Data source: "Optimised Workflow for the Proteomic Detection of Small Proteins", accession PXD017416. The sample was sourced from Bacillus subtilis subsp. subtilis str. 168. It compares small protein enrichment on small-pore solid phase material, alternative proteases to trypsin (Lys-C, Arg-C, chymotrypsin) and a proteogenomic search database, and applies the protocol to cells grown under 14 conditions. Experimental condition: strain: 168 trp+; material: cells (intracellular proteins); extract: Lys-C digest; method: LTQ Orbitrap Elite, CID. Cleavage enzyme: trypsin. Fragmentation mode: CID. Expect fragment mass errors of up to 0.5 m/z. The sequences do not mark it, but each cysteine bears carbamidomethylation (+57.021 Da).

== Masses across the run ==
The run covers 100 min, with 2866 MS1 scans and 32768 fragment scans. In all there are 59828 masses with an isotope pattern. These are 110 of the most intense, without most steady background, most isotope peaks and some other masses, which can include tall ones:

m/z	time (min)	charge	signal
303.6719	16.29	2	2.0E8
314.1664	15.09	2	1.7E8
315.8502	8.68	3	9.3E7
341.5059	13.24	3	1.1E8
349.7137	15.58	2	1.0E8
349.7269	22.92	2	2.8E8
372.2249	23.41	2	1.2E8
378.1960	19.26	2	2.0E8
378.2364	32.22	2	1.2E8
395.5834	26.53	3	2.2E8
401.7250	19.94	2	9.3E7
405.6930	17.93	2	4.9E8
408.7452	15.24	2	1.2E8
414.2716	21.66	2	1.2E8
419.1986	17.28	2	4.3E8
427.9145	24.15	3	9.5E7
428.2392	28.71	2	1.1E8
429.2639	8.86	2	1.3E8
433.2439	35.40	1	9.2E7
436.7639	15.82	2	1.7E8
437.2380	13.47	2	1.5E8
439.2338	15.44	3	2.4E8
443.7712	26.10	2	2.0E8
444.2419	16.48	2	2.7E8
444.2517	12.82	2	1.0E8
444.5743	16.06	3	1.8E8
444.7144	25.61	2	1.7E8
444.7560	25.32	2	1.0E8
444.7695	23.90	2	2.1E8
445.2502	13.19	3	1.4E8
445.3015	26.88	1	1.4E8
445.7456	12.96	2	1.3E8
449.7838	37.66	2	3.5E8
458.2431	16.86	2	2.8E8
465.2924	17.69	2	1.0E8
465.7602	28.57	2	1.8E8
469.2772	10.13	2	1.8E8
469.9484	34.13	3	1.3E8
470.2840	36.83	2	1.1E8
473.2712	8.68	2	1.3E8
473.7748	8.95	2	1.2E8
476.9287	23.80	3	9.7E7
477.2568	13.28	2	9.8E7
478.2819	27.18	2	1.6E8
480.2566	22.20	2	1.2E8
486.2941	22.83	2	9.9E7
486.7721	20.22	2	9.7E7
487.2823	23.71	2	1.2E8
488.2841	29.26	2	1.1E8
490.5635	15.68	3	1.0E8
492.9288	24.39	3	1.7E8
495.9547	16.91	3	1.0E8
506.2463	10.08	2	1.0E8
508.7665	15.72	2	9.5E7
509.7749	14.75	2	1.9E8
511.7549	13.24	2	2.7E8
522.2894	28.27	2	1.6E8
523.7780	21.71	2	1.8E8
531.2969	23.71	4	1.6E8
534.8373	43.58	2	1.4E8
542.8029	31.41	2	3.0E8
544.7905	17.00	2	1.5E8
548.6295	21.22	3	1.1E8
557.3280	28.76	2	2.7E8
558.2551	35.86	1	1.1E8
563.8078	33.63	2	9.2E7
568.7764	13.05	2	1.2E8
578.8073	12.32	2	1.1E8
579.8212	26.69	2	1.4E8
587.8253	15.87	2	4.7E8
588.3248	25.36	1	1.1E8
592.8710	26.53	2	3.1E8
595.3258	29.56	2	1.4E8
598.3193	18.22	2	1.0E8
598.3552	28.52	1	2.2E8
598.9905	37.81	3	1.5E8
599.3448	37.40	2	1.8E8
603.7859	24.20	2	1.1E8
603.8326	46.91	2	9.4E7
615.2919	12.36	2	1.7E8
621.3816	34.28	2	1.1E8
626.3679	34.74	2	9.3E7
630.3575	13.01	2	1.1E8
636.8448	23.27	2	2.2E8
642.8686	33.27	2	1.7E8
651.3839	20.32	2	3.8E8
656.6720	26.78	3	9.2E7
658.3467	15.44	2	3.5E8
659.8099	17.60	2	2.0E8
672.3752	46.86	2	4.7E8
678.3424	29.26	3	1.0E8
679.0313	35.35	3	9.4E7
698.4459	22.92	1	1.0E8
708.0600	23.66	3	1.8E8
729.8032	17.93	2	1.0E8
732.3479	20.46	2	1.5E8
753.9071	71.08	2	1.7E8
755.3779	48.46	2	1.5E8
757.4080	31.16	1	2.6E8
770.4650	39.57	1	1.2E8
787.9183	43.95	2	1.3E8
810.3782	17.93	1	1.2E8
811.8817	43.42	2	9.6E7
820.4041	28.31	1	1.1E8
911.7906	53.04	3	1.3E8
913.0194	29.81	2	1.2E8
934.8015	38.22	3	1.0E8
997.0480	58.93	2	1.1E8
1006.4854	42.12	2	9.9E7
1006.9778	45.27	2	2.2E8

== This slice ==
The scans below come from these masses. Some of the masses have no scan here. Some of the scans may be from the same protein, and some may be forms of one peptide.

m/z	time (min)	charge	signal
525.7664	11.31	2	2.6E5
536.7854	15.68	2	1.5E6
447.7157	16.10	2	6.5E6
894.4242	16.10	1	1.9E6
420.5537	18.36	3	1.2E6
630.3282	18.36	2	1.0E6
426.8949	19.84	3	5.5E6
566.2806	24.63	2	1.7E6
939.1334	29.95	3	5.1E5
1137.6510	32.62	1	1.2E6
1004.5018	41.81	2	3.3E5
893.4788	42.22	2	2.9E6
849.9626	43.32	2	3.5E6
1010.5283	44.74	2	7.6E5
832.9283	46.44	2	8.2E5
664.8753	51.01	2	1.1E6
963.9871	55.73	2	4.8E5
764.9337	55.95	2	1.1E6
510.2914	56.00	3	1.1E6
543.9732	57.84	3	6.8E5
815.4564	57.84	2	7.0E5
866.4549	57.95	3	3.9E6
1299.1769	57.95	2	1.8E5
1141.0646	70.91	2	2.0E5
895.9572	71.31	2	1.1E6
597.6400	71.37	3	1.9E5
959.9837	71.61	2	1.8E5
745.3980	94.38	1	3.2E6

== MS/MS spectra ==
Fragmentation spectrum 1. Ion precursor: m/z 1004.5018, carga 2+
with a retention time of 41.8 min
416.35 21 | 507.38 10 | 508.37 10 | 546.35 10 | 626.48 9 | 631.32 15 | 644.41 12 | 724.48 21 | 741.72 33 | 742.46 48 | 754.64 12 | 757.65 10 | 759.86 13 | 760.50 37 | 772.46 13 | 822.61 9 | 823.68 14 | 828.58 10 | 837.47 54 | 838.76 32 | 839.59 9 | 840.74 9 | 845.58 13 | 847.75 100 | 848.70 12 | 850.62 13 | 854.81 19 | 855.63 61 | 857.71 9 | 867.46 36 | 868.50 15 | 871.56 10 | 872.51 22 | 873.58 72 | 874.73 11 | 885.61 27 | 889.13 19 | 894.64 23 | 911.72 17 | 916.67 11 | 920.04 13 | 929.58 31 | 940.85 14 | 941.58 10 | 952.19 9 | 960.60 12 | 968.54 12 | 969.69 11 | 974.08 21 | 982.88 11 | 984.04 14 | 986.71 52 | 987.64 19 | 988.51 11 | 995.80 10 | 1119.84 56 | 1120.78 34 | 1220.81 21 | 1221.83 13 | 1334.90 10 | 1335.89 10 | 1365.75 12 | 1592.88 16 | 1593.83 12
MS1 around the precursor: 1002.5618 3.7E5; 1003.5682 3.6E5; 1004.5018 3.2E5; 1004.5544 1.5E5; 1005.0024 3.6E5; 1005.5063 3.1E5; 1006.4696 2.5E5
Peak identities: 416.35 y4, 644.41 y6 +ID, 757.65 y7 +I, 894.64 y8 +H, 1119.84 y10 +PQ, 1220.81 y11 +T, 1334.90 y12 +N, 741.72 y13^2 +F, 847.75 y15^2 +PD, 940.85 y17^2 +GE, 986.71 b10, 1592.88 b15, 871.56 b9-18, 872.51 b9-17, 968.54 b10-18, 760.50 a8, 626.48 y6-18 or b12^2, 995.80 precursor-18^2, 987.64 b10 isotope, 1120.78 y10 isotope, 1221.83 y11 isotope, 1335.89 y12 isotope, 1593.83 b15 isotope
Leading candidate: GAGEPDFNTPQHIIDAAVR
Confidence in the match: firm

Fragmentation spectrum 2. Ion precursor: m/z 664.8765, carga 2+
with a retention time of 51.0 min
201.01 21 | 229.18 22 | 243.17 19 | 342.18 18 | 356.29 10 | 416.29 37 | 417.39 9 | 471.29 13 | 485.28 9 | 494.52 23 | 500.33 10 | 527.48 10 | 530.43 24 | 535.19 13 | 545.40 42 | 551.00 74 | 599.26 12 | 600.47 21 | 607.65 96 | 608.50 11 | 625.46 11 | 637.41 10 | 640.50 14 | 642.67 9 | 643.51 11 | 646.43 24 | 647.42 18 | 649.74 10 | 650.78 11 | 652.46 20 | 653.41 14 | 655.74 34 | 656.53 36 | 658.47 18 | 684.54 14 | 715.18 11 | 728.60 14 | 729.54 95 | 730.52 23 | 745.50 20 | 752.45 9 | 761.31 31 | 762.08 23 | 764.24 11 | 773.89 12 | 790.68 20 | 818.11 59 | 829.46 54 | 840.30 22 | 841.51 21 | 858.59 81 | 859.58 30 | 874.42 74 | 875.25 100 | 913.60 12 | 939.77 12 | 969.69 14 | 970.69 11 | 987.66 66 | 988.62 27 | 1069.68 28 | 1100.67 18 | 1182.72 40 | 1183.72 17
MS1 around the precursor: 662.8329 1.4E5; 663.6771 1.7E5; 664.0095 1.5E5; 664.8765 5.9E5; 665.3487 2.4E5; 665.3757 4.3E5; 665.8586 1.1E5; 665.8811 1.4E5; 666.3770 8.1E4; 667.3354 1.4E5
Peak identities: 416.29 y3 +RIK, 545.40 y4 +E, 658.47 y5 +I, 729.54 y6 +A, 858.59 y7 +E, 987.66 y8 +E, 494.52 y8^2, 1100.67 y9 +L, 551.00 y9^2, 607.65 y10^2 +L, 229.18 b2 +DL, 342.18 b3 +L, 471.29 b4 +E, 600.47 b5 +E, 913.60 b8 +AIE, 1069.68 b9 +R, 1182.72 b10 +I, 640.50 y5-18, 655.74 precursor-18^2, 417.39 y3 isotope, 730.52 y6 isotope, 859.58 y7 isotope, 988.62 y8 isotope, 1183.72 b10 isotope
Leading candidate: DLLEEAIERIK
Confidence in the match: firm

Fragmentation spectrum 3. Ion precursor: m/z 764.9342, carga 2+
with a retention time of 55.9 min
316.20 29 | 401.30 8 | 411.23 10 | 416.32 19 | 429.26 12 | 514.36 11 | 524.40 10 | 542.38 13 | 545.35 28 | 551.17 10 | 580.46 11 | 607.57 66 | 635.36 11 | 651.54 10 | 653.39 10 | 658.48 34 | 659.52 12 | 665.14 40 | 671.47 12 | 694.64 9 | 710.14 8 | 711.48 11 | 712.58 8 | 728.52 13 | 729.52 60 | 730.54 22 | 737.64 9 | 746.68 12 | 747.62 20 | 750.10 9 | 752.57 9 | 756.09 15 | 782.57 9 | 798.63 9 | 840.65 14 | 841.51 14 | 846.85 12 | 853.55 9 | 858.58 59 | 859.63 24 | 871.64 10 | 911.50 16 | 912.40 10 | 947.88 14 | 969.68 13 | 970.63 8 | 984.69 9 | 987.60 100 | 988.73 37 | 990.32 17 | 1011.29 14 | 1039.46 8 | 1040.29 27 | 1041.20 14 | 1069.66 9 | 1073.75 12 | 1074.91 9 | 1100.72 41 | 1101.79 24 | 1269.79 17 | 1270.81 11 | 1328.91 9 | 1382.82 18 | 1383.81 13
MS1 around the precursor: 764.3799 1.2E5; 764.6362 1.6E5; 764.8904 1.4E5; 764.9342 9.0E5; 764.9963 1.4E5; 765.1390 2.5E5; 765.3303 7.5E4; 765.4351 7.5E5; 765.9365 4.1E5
Compared with scan 2, the neutral mass is about 200.12 Da heavier. Recurring here: that scan's y3, y4, y5, y6, y7, y8, y9 and y10^2. Shifted by that mass: scan 2's b2 to 429.26 (b4 here), b3 to 542.38 (b5 here), b4 to 671.47 (b6 here), b9 to 1269.79 (b11 here), b10 to 1382.82 (b12 here).
Peak identities: 416.32 y3 +RIK, 545.35 y4 +E, 658.48 y5 +I, 729.52 y6 +A, 858.58 y7 +E, 987.60 y8 +E, 1100.72 y9 +L, 607.57 y10^2 +L, 1328.91 y11 +D, 665.14 y11^2, 316.20 b3 +SLD, 429.26 b4 +L, 542.38 b5 +L, 671.47 b6 +E, 871.64 b8 +EA, 984.69 b9 +I, 1269.79 b11 +ER, 1382.82 b12 +I, 711.48 y6-18, 411.23 b4-18, 524.40 b5-18, 653.39 b6-18, 853.55 b8-18, 401.30 a4, 514.36 a5, 756.09 precursor-18^2, 659.52 y5 isotope, 730.54 y6 isotope, 859.63 y7 isotope, 988.73 y8 isotope, 1101.79 y9 isotope, 1270.81 b11 isotope, 1383.81 b12 isotope
Leading candidate: SLDLLEEAIERIK
Confidence in the match: firm

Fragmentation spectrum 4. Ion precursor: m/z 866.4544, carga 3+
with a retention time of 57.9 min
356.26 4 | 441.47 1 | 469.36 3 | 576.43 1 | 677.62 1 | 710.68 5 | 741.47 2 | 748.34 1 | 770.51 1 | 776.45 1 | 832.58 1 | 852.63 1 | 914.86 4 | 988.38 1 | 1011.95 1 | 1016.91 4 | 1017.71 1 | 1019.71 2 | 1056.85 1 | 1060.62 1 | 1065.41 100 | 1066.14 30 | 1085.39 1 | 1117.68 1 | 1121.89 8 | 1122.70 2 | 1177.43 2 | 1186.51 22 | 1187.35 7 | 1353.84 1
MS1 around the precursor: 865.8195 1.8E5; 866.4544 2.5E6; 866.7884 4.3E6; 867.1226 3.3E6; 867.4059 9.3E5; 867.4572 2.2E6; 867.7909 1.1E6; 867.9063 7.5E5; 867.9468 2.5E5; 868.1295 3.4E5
Peak identities: 576.43 y5, 1353.84 y12, 914.86 y16^2, 1016.91 y18^2 +GF, 1065.41 y19^2 +P, 710.68 y19^3, 1121.89 y20^2 +I, 1186.51 y21^2 +E, 356.26 b3 +LIE, 469.36 b4 +I, 770.51 b7 +PGF
Leading candidate: LIEIPGFSCVKPEGAFYLFPNAK
Confidence in the match: firm

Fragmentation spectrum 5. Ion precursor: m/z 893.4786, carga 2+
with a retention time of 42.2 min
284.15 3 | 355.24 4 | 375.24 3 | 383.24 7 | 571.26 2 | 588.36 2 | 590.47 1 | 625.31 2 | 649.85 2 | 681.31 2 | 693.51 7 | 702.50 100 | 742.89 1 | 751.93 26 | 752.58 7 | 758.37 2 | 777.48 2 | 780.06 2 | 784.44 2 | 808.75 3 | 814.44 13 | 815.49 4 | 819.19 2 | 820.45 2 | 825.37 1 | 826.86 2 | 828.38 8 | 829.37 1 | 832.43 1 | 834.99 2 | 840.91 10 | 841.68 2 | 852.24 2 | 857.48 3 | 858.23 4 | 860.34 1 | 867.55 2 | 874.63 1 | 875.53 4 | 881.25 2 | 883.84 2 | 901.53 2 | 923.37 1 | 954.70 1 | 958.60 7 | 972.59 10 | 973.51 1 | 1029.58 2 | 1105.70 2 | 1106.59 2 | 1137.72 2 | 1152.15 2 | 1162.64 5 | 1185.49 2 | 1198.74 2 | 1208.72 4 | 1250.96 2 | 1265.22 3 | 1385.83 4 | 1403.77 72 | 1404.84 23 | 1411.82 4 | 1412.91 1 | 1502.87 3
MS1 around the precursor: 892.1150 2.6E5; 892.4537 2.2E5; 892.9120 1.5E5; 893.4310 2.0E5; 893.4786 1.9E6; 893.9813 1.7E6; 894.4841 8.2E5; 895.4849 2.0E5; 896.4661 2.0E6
Peak identities: 375.24 y3 +RLS, 588.36 y5 +NV, 814.44 y7 +PE, 901.53 y8 +S, 958.60 y9 +G, 1162.64 y11 +GF, 625.31 y12^2 +S, 1403.77 y14 +PG, 702.50 y14^2, 1502.87 y15 +V, 751.93 y15^2, 808.75 y16^2 +I, 284.15 b3 +VAI, 383.24 b4 +V, 681.31 b8, 828.38 b9 +F, 972.59 b11 +GS, 1198.74 b13 +PE, 1411.82 b15 +NV, 840.91 b17^2 +RL, 1385.83 y14-18, 693.51 y14-18^2, 867.55 b10-18, 355.24 a4, 857.48 a10, 815.49 y7 isotope, 829.37 b9 isotope, 973.51 b11 isotope, 1404.84 y14 isotope, 1412.91 b15 isotope
Leading candidate: VAIVPGSGFGSPENVRLS
Confidence in the match: firm

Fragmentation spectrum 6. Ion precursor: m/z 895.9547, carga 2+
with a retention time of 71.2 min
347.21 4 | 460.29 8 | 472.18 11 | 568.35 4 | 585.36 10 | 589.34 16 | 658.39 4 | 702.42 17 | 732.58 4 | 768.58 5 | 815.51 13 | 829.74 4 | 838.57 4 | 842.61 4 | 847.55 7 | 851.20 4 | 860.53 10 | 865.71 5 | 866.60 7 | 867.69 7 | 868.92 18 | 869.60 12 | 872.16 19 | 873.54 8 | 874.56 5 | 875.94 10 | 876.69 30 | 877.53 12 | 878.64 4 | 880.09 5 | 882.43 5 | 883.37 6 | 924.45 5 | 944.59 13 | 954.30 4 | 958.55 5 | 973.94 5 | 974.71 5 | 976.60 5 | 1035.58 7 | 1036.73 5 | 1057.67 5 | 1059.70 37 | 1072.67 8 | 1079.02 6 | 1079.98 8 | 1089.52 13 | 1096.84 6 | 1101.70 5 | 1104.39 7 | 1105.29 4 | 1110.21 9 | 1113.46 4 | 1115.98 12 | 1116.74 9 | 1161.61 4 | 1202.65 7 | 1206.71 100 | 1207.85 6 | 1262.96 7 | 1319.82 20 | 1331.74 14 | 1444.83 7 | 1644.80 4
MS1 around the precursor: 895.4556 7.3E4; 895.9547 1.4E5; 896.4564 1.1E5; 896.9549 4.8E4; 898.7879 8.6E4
Peak identities: 347.21 y3 +AEK, 460.29 y4 +L, 589.34 y5 +E, 702.42 y6 +L, 815.51 y7 +L, 944.59 y8 +E, 1059.70 y9 +D, 1206.71 y10 +F, 1319.82 y11 +I, 472.18 b4, 585.36 b5 +I, 847.55 b7 +FD, 976.60 b8 +E, 1089.52 b9 +L, 1202.65 b10 +L, 1331.74 b11 +E, 1444.83 b12 +L, 1644.80 b14 +AE, 568.35 b5-17, 958.55 b8-18, 1207.85 y10 isotope
Leading candidate: IDDQIFDELLELAEK
Confidence in the match: firm

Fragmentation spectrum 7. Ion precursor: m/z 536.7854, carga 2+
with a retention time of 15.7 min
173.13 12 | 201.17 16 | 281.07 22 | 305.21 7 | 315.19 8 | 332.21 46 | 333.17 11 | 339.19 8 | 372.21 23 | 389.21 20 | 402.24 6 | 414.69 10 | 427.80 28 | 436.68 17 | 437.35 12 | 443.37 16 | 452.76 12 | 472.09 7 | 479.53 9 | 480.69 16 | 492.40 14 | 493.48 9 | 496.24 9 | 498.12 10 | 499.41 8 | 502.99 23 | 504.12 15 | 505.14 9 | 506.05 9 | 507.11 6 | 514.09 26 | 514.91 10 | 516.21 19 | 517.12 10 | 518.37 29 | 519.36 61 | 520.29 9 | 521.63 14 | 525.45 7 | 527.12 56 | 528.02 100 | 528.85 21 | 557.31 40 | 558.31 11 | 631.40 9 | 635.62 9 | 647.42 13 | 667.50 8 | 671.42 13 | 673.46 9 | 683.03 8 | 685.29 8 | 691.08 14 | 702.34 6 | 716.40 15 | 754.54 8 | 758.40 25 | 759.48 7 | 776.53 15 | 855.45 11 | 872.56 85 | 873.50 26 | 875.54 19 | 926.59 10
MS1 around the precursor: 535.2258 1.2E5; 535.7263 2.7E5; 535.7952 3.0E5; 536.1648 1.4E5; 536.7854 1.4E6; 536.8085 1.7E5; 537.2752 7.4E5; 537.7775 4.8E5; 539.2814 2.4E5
Peak identities: 557.31 y5, 671.42 y6 +N, 758.40 y7 +S, 872.56 y8 +N, 436.68 y8^2, 201.17 b2 +SL, 315.19 b3 +N, 402.24 b4 +S, 516.21 b5 +N, 855.45 b8 +PEL, 926.59 b9 +A, 173.13 a2, 528.02 precursor-18^2, 558.31 y5 isotope, 759.48 y7 isotope, 873.50 y8 isotope
Leading candidate: SLNSNPELAK
Confidence in the match: firm

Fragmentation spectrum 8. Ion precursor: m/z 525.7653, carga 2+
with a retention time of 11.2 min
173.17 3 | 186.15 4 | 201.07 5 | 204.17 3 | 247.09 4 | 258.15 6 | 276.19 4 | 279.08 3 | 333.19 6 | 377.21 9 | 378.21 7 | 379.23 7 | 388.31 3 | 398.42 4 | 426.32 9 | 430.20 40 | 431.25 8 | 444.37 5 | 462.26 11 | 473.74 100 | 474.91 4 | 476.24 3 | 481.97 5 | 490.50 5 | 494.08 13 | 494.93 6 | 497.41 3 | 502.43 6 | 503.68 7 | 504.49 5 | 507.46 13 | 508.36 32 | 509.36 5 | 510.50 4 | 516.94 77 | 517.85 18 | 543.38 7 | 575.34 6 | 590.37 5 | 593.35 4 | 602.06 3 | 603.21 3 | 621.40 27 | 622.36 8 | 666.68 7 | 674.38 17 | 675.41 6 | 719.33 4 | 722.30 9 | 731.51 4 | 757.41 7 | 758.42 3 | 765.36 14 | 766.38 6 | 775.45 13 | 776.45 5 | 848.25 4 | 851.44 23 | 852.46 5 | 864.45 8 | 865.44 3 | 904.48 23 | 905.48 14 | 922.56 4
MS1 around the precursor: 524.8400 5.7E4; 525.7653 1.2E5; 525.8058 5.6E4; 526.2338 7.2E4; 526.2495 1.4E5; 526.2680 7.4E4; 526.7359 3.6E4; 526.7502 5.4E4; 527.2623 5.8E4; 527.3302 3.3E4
Peak identities: 276.19 y2 +EK, 377.21 y3 +T, 508.36 y4 +M, 621.40 y5 +L, 430.20 b4, 543.38 b5 +L, 674.38 b6 +M, 775.45 b7 +T, 904.48 b8 +E, 757.41 b7-18, 516.94 precursor-18^2, 431.25 b4 isotope, 509.36 y4 isotope, 622.36 y5 isotope, 675.41 b6 isotope, 776.45 b7 isotope, 905.48 b8 isotope
Leading candidate: RSADLMTEK
Confidence in the match: firm

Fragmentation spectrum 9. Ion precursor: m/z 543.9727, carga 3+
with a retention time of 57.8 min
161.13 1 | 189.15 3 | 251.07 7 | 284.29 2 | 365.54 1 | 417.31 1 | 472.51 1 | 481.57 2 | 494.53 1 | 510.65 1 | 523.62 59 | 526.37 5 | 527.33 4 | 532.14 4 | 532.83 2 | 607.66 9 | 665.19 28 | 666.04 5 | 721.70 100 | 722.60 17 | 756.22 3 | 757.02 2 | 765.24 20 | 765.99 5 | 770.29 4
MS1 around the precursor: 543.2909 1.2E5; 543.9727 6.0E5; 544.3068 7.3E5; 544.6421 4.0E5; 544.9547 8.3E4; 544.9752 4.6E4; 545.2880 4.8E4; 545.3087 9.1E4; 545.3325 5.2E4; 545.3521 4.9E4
Peak identities: 607.66 y10^2, 665.19 y11^2 +D, 721.70 y12^2 +L, 481.57 y12^3, 765.24 y13^2 +S, 189.15 b2 +TS, 284.29 b3-18
Leading candidate: TSLDLLEEAIERIK
Confidence in the match: good

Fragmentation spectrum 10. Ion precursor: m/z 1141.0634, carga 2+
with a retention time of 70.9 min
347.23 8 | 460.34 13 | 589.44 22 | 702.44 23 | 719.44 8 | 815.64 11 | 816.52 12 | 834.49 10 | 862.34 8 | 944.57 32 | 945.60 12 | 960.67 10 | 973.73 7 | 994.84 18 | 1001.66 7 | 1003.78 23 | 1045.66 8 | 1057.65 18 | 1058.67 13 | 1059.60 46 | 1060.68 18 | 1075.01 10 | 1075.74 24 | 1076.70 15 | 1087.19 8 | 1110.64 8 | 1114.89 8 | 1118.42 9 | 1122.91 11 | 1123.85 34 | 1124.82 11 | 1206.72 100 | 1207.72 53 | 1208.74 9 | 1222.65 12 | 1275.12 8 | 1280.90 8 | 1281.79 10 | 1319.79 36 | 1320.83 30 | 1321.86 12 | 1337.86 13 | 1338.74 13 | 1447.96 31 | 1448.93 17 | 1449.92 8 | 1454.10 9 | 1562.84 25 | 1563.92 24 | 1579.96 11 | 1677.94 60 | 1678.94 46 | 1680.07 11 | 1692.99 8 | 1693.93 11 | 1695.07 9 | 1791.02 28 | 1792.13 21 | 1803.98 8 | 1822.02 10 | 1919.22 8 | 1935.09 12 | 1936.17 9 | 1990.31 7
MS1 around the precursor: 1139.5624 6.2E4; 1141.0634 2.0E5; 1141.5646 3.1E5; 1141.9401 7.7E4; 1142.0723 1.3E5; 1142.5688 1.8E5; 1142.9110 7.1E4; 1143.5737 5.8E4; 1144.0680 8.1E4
Relative to scan 6, the neutral mass is about 490.22 Da heavier. The peaks in common include scan 6's y3, y4, y5, y7, y8, y9, y10 and y11. Shifted by that mass: scan 6's b9 to 1579.96 (b13 here), b10 to 1692.99 (b14 here), b11 to 1822.02 (b15 here), b12 to 1935.09 (b16 here).
Peak identities: 347.23 y3 +AEK, 460.34 y4 +L, 589.44 y5 +E, 815.64 y7 +LL, 944.57 y8 +E, 1059.60 y9 +D, 1206.72 y10 +F, 1319.79 y11 +I, 1447.96 y12 +Q, 1562.84 y13 +D, 1677.94 y14 +D, 1791.02 y15 +I, 1919.22 y16 +Q, 1003.78 y17^2 +S, 719.44 b6, 834.49 b7 +D, 1222.65 b10 +QIF, 1579.96 b13 +DEL, 1692.99 b14 +L, 1822.02 b15 +E, 1935.09 b16 +L, 816.52 b7-18, 1057.65 b9-18, 1803.98 b15-18, 702.44 y6 or b6-17, 945.60 y8 isotope, 1058.67 b9-18 isotope, 1060.68 y9 isotope, 1207.72 y10 isotope, 1320.83 y11 isotope, 1448.93 y12 isotope, 1563.92 y13 isotope, 1678.94 y14 isotope, 1792.13 y15 isotope, 1936.17 b16 isotope
Leading candidate: FQSQIDDQIFDELLELAEK
Confidence in the match: firm

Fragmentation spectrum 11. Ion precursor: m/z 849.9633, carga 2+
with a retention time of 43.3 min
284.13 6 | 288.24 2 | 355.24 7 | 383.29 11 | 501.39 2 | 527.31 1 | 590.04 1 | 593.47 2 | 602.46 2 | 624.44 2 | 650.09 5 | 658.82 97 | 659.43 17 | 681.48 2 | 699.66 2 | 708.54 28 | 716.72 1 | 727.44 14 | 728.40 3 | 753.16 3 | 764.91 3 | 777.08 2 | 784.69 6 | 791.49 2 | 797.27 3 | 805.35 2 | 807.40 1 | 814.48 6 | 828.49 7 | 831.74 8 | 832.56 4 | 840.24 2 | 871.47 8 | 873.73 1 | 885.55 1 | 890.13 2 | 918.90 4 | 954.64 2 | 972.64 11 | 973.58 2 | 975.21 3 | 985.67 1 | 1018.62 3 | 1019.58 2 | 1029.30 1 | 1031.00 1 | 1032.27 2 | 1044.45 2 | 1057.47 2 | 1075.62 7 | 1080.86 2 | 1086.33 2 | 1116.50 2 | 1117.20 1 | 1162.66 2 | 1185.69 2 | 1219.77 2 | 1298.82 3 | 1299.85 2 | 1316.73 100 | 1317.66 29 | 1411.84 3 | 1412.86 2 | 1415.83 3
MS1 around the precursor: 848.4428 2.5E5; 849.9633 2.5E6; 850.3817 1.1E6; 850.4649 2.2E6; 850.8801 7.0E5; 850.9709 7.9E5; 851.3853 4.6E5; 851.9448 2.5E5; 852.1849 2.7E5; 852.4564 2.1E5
Against scan 5, this peptide measures about 87.03 Da lighter. Recurring here: that scan's b3, b4, b8, b9, b11 and b15. Shifted by that mass: that scan's y3 to 288.24 (y2 here), y5 to 501.39 (y4 here), y7 to 727.44 (y6 here), y8 to 814.48 (y7 here), y9 to 871.47 (y8 here).
Peak identities: 288.24 y2 +RL, 501.39 y4 +NV, 727.44 y6 +PE, 814.48 y7 +S, 871.47 y8 +G, 1018.62 y9 +F, 1075.62 y10 +G, 1219.77 y12 +GS, 1316.73 y13 +P, 658.82 y13^2, 1415.83 y14 +V, 708.54 y14^2, 764.91 y15^2 +I, 284.13 b3 +VAI, 383.29 b4 +V, 624.44 b7 +PGS, 681.48 b8 +G, 828.49 b9 +F, 885.55 b10 +G, 972.64 b11 +S, 1411.84 b15, 1298.82 y13-18, 791.49 y16-18^2, 355.24 a4, 728.40 y6 isotope, 973.58 b11 isotope, 1019.58 y9 isotope, 1299.85 y13-18 isotope, 1317.66 y13 isotope, 1412.86 b15 isotope
Leading candidate: VAIVPGSGFGSPENVRL
Confidence in the match: firm

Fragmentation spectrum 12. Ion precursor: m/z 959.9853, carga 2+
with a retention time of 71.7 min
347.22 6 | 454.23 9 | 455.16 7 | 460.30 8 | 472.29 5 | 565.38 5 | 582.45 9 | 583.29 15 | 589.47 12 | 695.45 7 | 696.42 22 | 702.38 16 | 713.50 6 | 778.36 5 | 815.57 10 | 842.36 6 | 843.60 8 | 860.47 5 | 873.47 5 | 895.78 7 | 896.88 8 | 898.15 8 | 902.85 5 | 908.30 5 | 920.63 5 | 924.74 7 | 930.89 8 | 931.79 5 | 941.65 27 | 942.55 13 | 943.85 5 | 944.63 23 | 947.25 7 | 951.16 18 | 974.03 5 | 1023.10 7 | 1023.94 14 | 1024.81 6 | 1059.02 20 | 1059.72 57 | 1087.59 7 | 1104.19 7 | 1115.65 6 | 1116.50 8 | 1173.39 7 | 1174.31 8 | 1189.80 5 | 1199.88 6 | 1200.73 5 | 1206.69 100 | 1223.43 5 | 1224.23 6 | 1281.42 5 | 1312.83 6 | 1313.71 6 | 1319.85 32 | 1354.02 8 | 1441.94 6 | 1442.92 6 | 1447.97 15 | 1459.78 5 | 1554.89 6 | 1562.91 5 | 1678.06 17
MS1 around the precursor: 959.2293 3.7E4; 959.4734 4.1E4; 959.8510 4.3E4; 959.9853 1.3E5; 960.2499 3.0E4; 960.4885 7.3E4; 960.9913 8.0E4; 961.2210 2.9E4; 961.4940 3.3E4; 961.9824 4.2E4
Compared with scan 6, this peptide measures about 128.06 Da heavier. Shared peaks include scan 6's y4, y5, y6, y7, y8, y9, y10 and y11. Shifted by that mass: scan 6's b5 to 713.50 (b6 here), b11 to 1459.78 (b12 here).
Peak identities: 347.22 y3 +AEK, 460.30 y4 +L, 589.47 y5 +E, 702.38 y6 +L, 815.57 y7 +L, 944.63 y8 +E, 1059.72 y9 +D, 1206.69 y10 +F, 1319.85 y11 +I, 1447.97 y12 +Q, 1562.91 y13 +D, 1678.06 y14 +D, 472.29 b4, 713.50 b6 +QI, 860.47 b7 +F, 1459.78 b12, 454.23 b4-18, 582.45 b5-18, 583.29 b5-17, 695.45 b6-18, 696.42 b6-17, 843.60 b7-17, 1087.59 b9-17, 1312.83 b11-18, 1313.71 b11-17, 1441.94 b12-18, 1554.89 b13-18, 951.16 precursor-18^2
Leading candidate: QIDDQIFDELLELAEK
Confidence in the match: firm

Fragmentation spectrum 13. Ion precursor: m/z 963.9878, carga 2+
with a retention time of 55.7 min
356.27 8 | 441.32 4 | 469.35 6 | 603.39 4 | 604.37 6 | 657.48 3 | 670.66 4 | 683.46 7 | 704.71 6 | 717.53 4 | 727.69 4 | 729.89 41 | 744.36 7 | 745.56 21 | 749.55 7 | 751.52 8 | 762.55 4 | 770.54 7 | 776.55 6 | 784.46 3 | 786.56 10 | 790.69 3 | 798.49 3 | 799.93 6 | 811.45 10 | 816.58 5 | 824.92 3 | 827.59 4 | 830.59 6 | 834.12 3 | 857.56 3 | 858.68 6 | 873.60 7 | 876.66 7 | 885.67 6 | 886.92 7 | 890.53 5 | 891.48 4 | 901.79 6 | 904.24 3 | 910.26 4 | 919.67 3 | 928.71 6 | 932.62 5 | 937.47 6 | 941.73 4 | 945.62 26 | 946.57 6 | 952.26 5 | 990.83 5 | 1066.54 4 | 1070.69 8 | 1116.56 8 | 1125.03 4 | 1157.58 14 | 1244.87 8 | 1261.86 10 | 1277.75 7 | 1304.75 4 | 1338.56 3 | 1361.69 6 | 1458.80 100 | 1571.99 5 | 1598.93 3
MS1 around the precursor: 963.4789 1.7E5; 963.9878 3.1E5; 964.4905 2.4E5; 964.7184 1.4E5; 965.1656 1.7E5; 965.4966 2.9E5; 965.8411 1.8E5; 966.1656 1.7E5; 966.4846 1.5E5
Relative to scan 4, the neutral mass is about 670.38 Da lighter. Recurring here: that scan's b3, b4 and b7. Moved by the same mass, divided by the ion's charge: that scan's y12 to 683.46 (y6 here), y19^2 to 729.89 (y13^2 here), y20^2 to 786.56 (y14^2 here).
Peak identities: 683.46 y6, 811.45 y7 +K, 1070.69 y9 +CV, 1157.58 y10 +S, 1304.75 y11 +F, 1361.69 y12 +G, 1458.80 y13 +P, 729.89 y13^2, 786.56 y14^2 +I, 356.27 b3 +LIE, 469.35 b4 +I, 770.54 b7 +PGF, 857.56 b8 +S, 1116.56 b10 +CV, 1244.87 b11 +K, 1598.93 b15, 441.32 a4
Leading candidate: LIEIPGFSCVKPEGAFY
Confidence in the match: firm

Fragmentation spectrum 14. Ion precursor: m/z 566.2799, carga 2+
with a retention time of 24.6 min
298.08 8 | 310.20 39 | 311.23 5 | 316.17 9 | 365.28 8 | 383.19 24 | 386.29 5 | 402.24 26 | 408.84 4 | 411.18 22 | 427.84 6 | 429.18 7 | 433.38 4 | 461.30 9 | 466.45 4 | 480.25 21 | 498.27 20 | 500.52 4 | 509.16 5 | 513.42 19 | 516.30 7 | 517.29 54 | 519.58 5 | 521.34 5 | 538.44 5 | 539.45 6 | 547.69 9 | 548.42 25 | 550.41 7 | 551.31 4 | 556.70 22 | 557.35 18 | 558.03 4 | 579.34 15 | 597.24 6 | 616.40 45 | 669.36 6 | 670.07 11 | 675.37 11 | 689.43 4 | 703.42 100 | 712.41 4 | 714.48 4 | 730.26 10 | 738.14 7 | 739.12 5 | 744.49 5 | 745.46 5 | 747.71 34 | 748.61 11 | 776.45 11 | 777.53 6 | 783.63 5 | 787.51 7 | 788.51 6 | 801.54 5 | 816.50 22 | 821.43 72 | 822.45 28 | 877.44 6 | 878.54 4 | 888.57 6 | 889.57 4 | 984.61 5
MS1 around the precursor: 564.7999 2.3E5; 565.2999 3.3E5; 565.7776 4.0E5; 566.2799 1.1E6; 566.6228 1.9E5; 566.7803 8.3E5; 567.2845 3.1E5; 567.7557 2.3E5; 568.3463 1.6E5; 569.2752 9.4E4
Peak identities: 402.24 y4, 517.29 y5 +D, 616.40 y6 +V, 703.42 y7 +S, 816.50 y8 +I, 408.84 y8^2, 316.17 b3 +EGE, 429.18 b4 +I, 516.30 b5 +S, 730.26 b7 +VD, 984.61 y10-18, 298.08 b3-18, 411.18 b4-18, 498.27 b5-18, 597.24 b6-18, 712.41 b7-18, 557.35 precursor-18^2
Leading candidate: EGEISVDPTGK
Confidence in the match: firm

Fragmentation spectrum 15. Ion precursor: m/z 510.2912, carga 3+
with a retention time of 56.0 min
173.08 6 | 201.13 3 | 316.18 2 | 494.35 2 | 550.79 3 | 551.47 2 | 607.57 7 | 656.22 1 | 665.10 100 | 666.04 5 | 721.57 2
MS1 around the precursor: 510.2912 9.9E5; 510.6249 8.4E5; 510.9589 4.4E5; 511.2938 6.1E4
The same neutral mass as scan 3, at another charge and at about the same time. Shared peaks include that scan's b3, y10^2 and y11^2.
Peak identities: 494.35 y8^2, 550.79 y9^2 +L, 607.57 y10^2 +L, 665.10 y11^2 +D, 721.57 y12^2 +L, 201.13 b2 +SL, 316.18 b3 +D, 173.08 a2
Leading candidate: SLDLLEEAIERIK
Confidence in the match: good

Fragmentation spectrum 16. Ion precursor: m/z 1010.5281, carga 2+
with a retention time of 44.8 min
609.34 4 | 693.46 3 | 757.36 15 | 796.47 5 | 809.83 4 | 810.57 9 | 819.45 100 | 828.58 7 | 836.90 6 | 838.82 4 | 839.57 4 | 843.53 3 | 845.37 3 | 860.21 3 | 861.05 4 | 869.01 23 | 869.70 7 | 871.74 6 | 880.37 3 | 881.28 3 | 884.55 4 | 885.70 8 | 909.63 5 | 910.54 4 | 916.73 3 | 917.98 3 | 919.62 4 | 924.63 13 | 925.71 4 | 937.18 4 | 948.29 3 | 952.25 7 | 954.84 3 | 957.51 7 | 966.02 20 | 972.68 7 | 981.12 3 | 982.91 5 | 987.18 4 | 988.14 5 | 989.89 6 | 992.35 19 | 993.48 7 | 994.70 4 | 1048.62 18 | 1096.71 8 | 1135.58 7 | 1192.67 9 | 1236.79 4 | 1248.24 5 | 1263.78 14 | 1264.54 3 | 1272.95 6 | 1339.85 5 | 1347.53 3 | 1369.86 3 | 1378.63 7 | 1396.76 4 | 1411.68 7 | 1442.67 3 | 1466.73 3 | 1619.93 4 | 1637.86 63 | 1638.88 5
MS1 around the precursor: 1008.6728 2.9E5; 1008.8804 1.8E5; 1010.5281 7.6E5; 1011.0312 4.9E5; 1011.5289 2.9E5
Against scan 5, the neutral mass is about 234.10 Da heavier. Recurring here: that scan's b9, b11 and b15. Shifted by that mass: scan 5's y3 to 609.34 (y5 here), y7 to 1048.62 (y9 here), y8 to 1135.58 (y10 here), y9 to 1192.67 (y11 here), y11 to 1396.76 (y13 here).
Peak identities: 609.34 y5, 1048.62 y9, 1135.58 y10 +S, 1192.67 y11 +G, 1339.85 y12 +F, 1396.76 y13 +G, 1637.86 y16 +PGS, 819.45 y16^2, 869.01 y17^2 +V, 828.58 b9, 885.70 b10 +G, 972.68 b11 +S, 1411.68 b15, 966.02 b19^2, 1466.73 y14-17, 1619.93 y16-18, 810.57 b9-18, 1638.88 y16 isotope
Leading candidate: VAIVPGSGFGSPENVRLSYA
Confidence in the match: firm

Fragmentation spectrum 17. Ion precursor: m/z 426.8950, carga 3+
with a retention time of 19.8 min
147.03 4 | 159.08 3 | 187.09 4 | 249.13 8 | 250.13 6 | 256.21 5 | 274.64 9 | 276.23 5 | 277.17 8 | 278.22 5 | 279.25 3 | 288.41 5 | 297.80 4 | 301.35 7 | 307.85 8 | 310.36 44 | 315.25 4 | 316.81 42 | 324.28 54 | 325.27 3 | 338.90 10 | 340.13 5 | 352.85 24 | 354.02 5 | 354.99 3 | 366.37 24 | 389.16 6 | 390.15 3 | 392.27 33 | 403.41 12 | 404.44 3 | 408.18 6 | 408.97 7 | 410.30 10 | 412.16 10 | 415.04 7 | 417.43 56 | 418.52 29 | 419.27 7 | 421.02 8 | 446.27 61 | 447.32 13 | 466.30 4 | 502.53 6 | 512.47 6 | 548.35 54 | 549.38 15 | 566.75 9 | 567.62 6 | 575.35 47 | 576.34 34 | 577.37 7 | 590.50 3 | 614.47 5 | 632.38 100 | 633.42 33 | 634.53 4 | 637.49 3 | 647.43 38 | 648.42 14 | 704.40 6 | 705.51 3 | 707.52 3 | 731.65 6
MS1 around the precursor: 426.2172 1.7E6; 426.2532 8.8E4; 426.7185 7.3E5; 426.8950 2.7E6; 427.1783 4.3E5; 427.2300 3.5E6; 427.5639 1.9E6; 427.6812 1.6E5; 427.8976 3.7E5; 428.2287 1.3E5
Peak identities: 147.03 y1 +K, 590.50 y5, 647.43 y6 +G, 324.28 y6^2, 704.40 y7 +G, 352.85 y7^2, 502.53 y10^2 +ADL, 276.23 b2 +KM[Oxidation], 575.35 b5 +ADL, 632.38 b6 +G, 316.81 b6^2, 307.85 b6-18^2, 566.75 b11^2 or y11-18^2, 633.42 b6 isotope, 648.42 y6 isotope, 705.51 y7 isotope
Leading candidate: KM[Oxidation]ADLGGSEKVK
Confidence in the match: firm

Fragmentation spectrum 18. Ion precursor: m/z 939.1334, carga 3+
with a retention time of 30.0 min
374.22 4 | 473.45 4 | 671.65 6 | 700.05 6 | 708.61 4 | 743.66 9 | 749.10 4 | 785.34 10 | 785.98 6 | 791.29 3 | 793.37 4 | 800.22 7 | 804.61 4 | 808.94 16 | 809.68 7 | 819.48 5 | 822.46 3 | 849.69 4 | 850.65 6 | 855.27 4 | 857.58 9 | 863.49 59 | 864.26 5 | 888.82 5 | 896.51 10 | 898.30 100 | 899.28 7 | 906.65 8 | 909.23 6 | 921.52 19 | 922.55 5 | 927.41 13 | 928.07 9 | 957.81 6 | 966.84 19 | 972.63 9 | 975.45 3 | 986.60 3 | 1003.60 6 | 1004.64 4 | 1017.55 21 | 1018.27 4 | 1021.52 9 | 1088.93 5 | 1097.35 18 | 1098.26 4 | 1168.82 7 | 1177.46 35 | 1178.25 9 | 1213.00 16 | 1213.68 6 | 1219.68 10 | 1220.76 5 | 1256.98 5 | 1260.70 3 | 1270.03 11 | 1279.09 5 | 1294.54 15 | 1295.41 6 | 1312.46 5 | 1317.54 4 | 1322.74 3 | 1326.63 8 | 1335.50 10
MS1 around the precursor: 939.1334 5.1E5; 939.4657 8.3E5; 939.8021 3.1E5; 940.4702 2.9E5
Peak identities: 671.65 y12^2, 700.05 y13^2 +G, 743.66 y14^2 +S, 800.22 y15^2 +L, 849.69 y16^2 +V, 898.30 y17^2 +P, 966.84 y18^2 +H, 1017.55 y19^2 +T, 1097.35 y20^2 +C, 1177.46 y21^2 +C, 785.34 y21^3, 1213.00 y22^2 +A, 808.94 y22^3, 1294.54 y23^2 +Y, 863.49 y23^3, 896.51 y24^3 +V, 1021.52 b8, 374.22 b3-18, 1270.03 b23-18^2 or b23-17^2, 1335.50 b24^2 or y24-17^2
Leading candidate: EVYACCTHPVLSGPAVERINNSTIK
Confidence in the match: firm

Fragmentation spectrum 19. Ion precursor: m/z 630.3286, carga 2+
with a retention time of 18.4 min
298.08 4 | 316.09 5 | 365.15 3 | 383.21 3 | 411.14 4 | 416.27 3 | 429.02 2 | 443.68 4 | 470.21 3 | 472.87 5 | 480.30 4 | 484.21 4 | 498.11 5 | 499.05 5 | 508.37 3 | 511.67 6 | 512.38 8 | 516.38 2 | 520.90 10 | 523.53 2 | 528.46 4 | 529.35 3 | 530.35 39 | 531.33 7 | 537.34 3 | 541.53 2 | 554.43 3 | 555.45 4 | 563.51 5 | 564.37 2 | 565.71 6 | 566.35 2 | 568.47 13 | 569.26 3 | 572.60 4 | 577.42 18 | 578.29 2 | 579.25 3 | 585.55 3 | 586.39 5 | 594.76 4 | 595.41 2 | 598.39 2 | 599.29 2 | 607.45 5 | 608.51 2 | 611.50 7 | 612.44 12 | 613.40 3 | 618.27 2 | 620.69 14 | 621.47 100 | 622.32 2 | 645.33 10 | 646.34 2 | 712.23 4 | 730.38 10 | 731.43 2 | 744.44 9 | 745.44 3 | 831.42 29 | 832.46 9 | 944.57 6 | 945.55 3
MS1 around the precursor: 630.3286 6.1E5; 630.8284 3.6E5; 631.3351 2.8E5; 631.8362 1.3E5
Against scan 14, this peptide measures about 128.10 Da heavier. Recurring here: that scan's b3, b5 and b7. Moved by the same mass: scan 14's y4 to 530.35 (y5 here), y5 to 645.33 (y6 here), y6 to 744.44 (y7 here), y7 to 831.42 (y8 here), y8 to 944.57 (y9 here).
Peak identities: 530.35 y5, 645.33 y6 +D, 744.44 y7 +V, 831.42 y8 +S, 944.57 y9 +I, 316.09 b3 +EGE, 516.38 b5 +IS, 730.38 b7 +VD, 512.38 y5-18, 298.08 b3-18, 411.14 b4-18, 712.23 b7-18, 621.47 precursor-18^2, 531.33 y5 isotope, 646.34 y6 isotope, 731.43 b7 isotope, 745.44 y7 isotope, 832.46 y8 isotope, 945.55 y9 isotope
Leading candidate: EGEISVDPTGKK
Confidence in the match: good

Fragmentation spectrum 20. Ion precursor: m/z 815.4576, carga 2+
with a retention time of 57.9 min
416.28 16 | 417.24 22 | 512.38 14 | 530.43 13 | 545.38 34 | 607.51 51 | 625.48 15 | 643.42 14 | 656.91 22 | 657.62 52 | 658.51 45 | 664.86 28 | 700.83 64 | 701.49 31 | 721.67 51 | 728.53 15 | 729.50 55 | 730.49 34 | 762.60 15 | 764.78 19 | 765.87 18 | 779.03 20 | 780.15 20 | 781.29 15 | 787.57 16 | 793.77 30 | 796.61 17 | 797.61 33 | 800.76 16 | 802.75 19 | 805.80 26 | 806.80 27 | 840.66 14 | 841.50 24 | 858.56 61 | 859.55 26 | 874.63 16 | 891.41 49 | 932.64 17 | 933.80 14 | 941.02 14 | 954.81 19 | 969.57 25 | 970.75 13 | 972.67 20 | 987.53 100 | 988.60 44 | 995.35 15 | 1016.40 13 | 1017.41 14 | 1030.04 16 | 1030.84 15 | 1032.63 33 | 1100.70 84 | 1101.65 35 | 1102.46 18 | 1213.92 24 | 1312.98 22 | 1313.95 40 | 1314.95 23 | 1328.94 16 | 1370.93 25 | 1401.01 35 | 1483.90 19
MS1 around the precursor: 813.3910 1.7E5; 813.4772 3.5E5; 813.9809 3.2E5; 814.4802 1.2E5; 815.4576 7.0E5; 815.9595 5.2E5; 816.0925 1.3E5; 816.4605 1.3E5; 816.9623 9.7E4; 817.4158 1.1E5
Same neutral mass as scan 9, at another charge and at about the same time. Shared peaks include that scan's y10^2, y11^2 and y12^2.
Peak identities: 416.28 y3 +RIK, 545.38 y4 +E, 658.51 y5 +I, 729.50 y6 +A, 858.56 y7 +E, 987.53 y8 +E, 1100.70 y9 +L, 607.51 y10^2 +L, 664.86 y11^2 +D, 721.67 y12^2 +L, 417.24 b4, 530.43 b5 +L, 643.42 b6 +L, 972.67 b9 +EEA, 1483.90 b13, 841.50 y7-17, 969.57 y8-18, 512.38 b5-18, 625.48 b6-18, 806.80 precursor-18^2, 730.49 y6 isotope, 859.55 y7 isotope, 970.75 y8-18 isotope, 988.60 y8 isotope, 1101.65 y9 isotope
Leading candidate: TSLDLLEEAIERIK
Confidence in the match: firm

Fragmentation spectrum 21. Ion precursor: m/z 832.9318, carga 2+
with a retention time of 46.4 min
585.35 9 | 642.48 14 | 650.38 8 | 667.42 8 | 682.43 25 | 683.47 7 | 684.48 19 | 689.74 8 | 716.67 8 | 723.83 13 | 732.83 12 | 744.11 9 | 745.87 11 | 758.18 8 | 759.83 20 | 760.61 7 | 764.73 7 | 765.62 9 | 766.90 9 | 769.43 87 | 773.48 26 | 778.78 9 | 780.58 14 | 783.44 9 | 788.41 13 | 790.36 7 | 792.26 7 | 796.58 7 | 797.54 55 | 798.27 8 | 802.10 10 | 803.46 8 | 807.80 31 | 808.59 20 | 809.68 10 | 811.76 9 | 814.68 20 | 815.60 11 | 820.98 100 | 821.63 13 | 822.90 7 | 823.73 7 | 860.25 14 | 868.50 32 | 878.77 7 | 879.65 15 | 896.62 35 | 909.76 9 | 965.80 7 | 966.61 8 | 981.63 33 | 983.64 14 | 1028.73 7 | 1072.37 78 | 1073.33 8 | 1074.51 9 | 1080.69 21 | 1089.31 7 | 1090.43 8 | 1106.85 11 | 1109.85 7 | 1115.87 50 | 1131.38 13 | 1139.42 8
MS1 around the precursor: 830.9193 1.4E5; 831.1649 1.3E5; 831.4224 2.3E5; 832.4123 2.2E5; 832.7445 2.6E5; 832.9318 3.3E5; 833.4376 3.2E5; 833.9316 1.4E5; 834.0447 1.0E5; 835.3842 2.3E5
Peak identities: 682.43 y7, 769.43 y8 +S, 868.50 y9 +V, 981.63 y10 +I, 684.48 b6, 797.54 b7 +I, 896.62 b8 +V, 983.64 b9 +S, 667.42 b6-17, 780.58 b7-17, 966.61 b9-17, 585.35 y6 or b5, 1080.69 y11 or b10, 683.47 y7 isotope
Leading candidate: NLEDIVIVSPDHGGVT
Confidence in the match: firm

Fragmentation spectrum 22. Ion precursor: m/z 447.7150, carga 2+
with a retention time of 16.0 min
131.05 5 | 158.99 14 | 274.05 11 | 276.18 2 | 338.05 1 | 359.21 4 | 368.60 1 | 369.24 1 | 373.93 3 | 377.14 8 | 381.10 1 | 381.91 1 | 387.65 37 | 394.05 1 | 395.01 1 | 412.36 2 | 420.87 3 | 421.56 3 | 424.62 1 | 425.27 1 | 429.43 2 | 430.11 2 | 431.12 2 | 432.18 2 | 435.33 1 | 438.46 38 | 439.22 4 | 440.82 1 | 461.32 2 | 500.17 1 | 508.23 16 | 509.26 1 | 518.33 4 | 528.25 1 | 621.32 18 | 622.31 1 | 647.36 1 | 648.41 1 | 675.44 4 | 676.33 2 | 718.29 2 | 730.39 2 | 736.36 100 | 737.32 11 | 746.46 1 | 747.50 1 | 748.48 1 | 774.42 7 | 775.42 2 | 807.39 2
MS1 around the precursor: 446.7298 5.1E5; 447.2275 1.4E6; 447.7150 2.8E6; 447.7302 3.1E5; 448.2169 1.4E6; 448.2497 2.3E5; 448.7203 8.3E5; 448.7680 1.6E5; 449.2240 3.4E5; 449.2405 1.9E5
Relative to scan 8, this peptide measures about 156.10 Da lighter. The peaks in common include that scan's y3, y4 and y5. Shifted by that mass: scan 8's b4 to 274.05 (b3 here), b6 to 518.33 (b5 here).
Peak identities: 377.14 y3 +TEK, 508.23 y4 +M, 621.32 y5 +L, 736.36 y6 +D, 158.99 b2 +SA, 274.05 b3 +D, 518.33 b5 +LM, 131.05 a2, 438.46 precursor-18^2, 509.26 y4 isotope, 622.31 y5 isotope, 737.32 y6 isotope
Leading candidate: SADLMTEK
Confidence in the match: firm

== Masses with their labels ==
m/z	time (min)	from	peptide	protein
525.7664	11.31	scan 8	RSADLMTEK	rplW
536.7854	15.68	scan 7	SLNSNPELAK	prs
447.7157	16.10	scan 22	SADLMTEK	rplW
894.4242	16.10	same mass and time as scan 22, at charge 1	SADLMTEK	rplW
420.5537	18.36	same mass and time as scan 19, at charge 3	EGEISVDPTGKK	ylxR
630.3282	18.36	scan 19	EGEISVDPTGKK	ylxR
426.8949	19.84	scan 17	KM[Oxidation]ADLGGSEKVK	ykpA
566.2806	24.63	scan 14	EGEISVDPTGK	ylxR
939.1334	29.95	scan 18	EVYACCTHPVLSGPAVERINNSTIK	prs
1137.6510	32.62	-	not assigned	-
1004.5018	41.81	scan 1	GAGEPDFNTPQHIIDAAVR	aspB
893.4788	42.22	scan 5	VAIVPGSGFGSPENVRLS	aspB
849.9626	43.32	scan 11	VAIVPGSGFGSPENVRL	aspB
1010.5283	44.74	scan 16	VAIVPGSGFGSPENVRLSYA	aspB
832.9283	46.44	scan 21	NLEDIVIVSPDHGGVT	prs
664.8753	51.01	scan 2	DLLEEAIERIK	aspB
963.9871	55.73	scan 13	LIEIPGFSCVKPEGAFY	aspB
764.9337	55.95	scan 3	SLDLLEEAIERIK	aspB
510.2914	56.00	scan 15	SLDLLEEAIERIK	aspB
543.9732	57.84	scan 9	TSLDLLEEAIERIK	aspB
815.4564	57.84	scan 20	TSLDLLEEAIERIK	aspB
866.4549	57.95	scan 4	LIEIPGFSCVKPEGAFYLFPNAK	aspB
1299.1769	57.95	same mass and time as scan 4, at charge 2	LIEIPGFSCVKPEGAFYLFPNAK	aspB
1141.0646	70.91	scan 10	FQSQIDDQIFDELLELAEK	ylxR
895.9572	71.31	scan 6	IDDQIFDELLELAEK	ylxR
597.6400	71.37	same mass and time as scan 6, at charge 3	IDDQIFDELLELAEK	ylxR
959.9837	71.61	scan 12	QIDDQIFDELLELAEK	ylxR
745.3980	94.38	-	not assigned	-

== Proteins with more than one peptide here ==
- Scans 1, 2, 3, 4, 5, 9, 11, 13, 15, 16 and 20: 9 peptides of Aspartate aminotransferase (aspB, P53001). These scans cover residues 36-54, 307-329 and 353-386 of its 393 residues.
- Scans 6, 10, 12, 14 and 19: 5 peptides of Uncharacterized protein YlxR (ylxR, P32728). These scans cover residues 32-43 and 70-88 of its 91 residues.
- Scans 7, 18 and 21: 3 peptides of Ribose-phosphate pyrophosphokinase (prs, P14193). These scans cover residues 14-23, 165-180 and 247-271 of its 317 residues.
- Scans 8 and 22: 2 peptides of Large ribosomal subunit protein uL23 (rplW, P42924). These scans cover residues 16-24 of its 95 residues.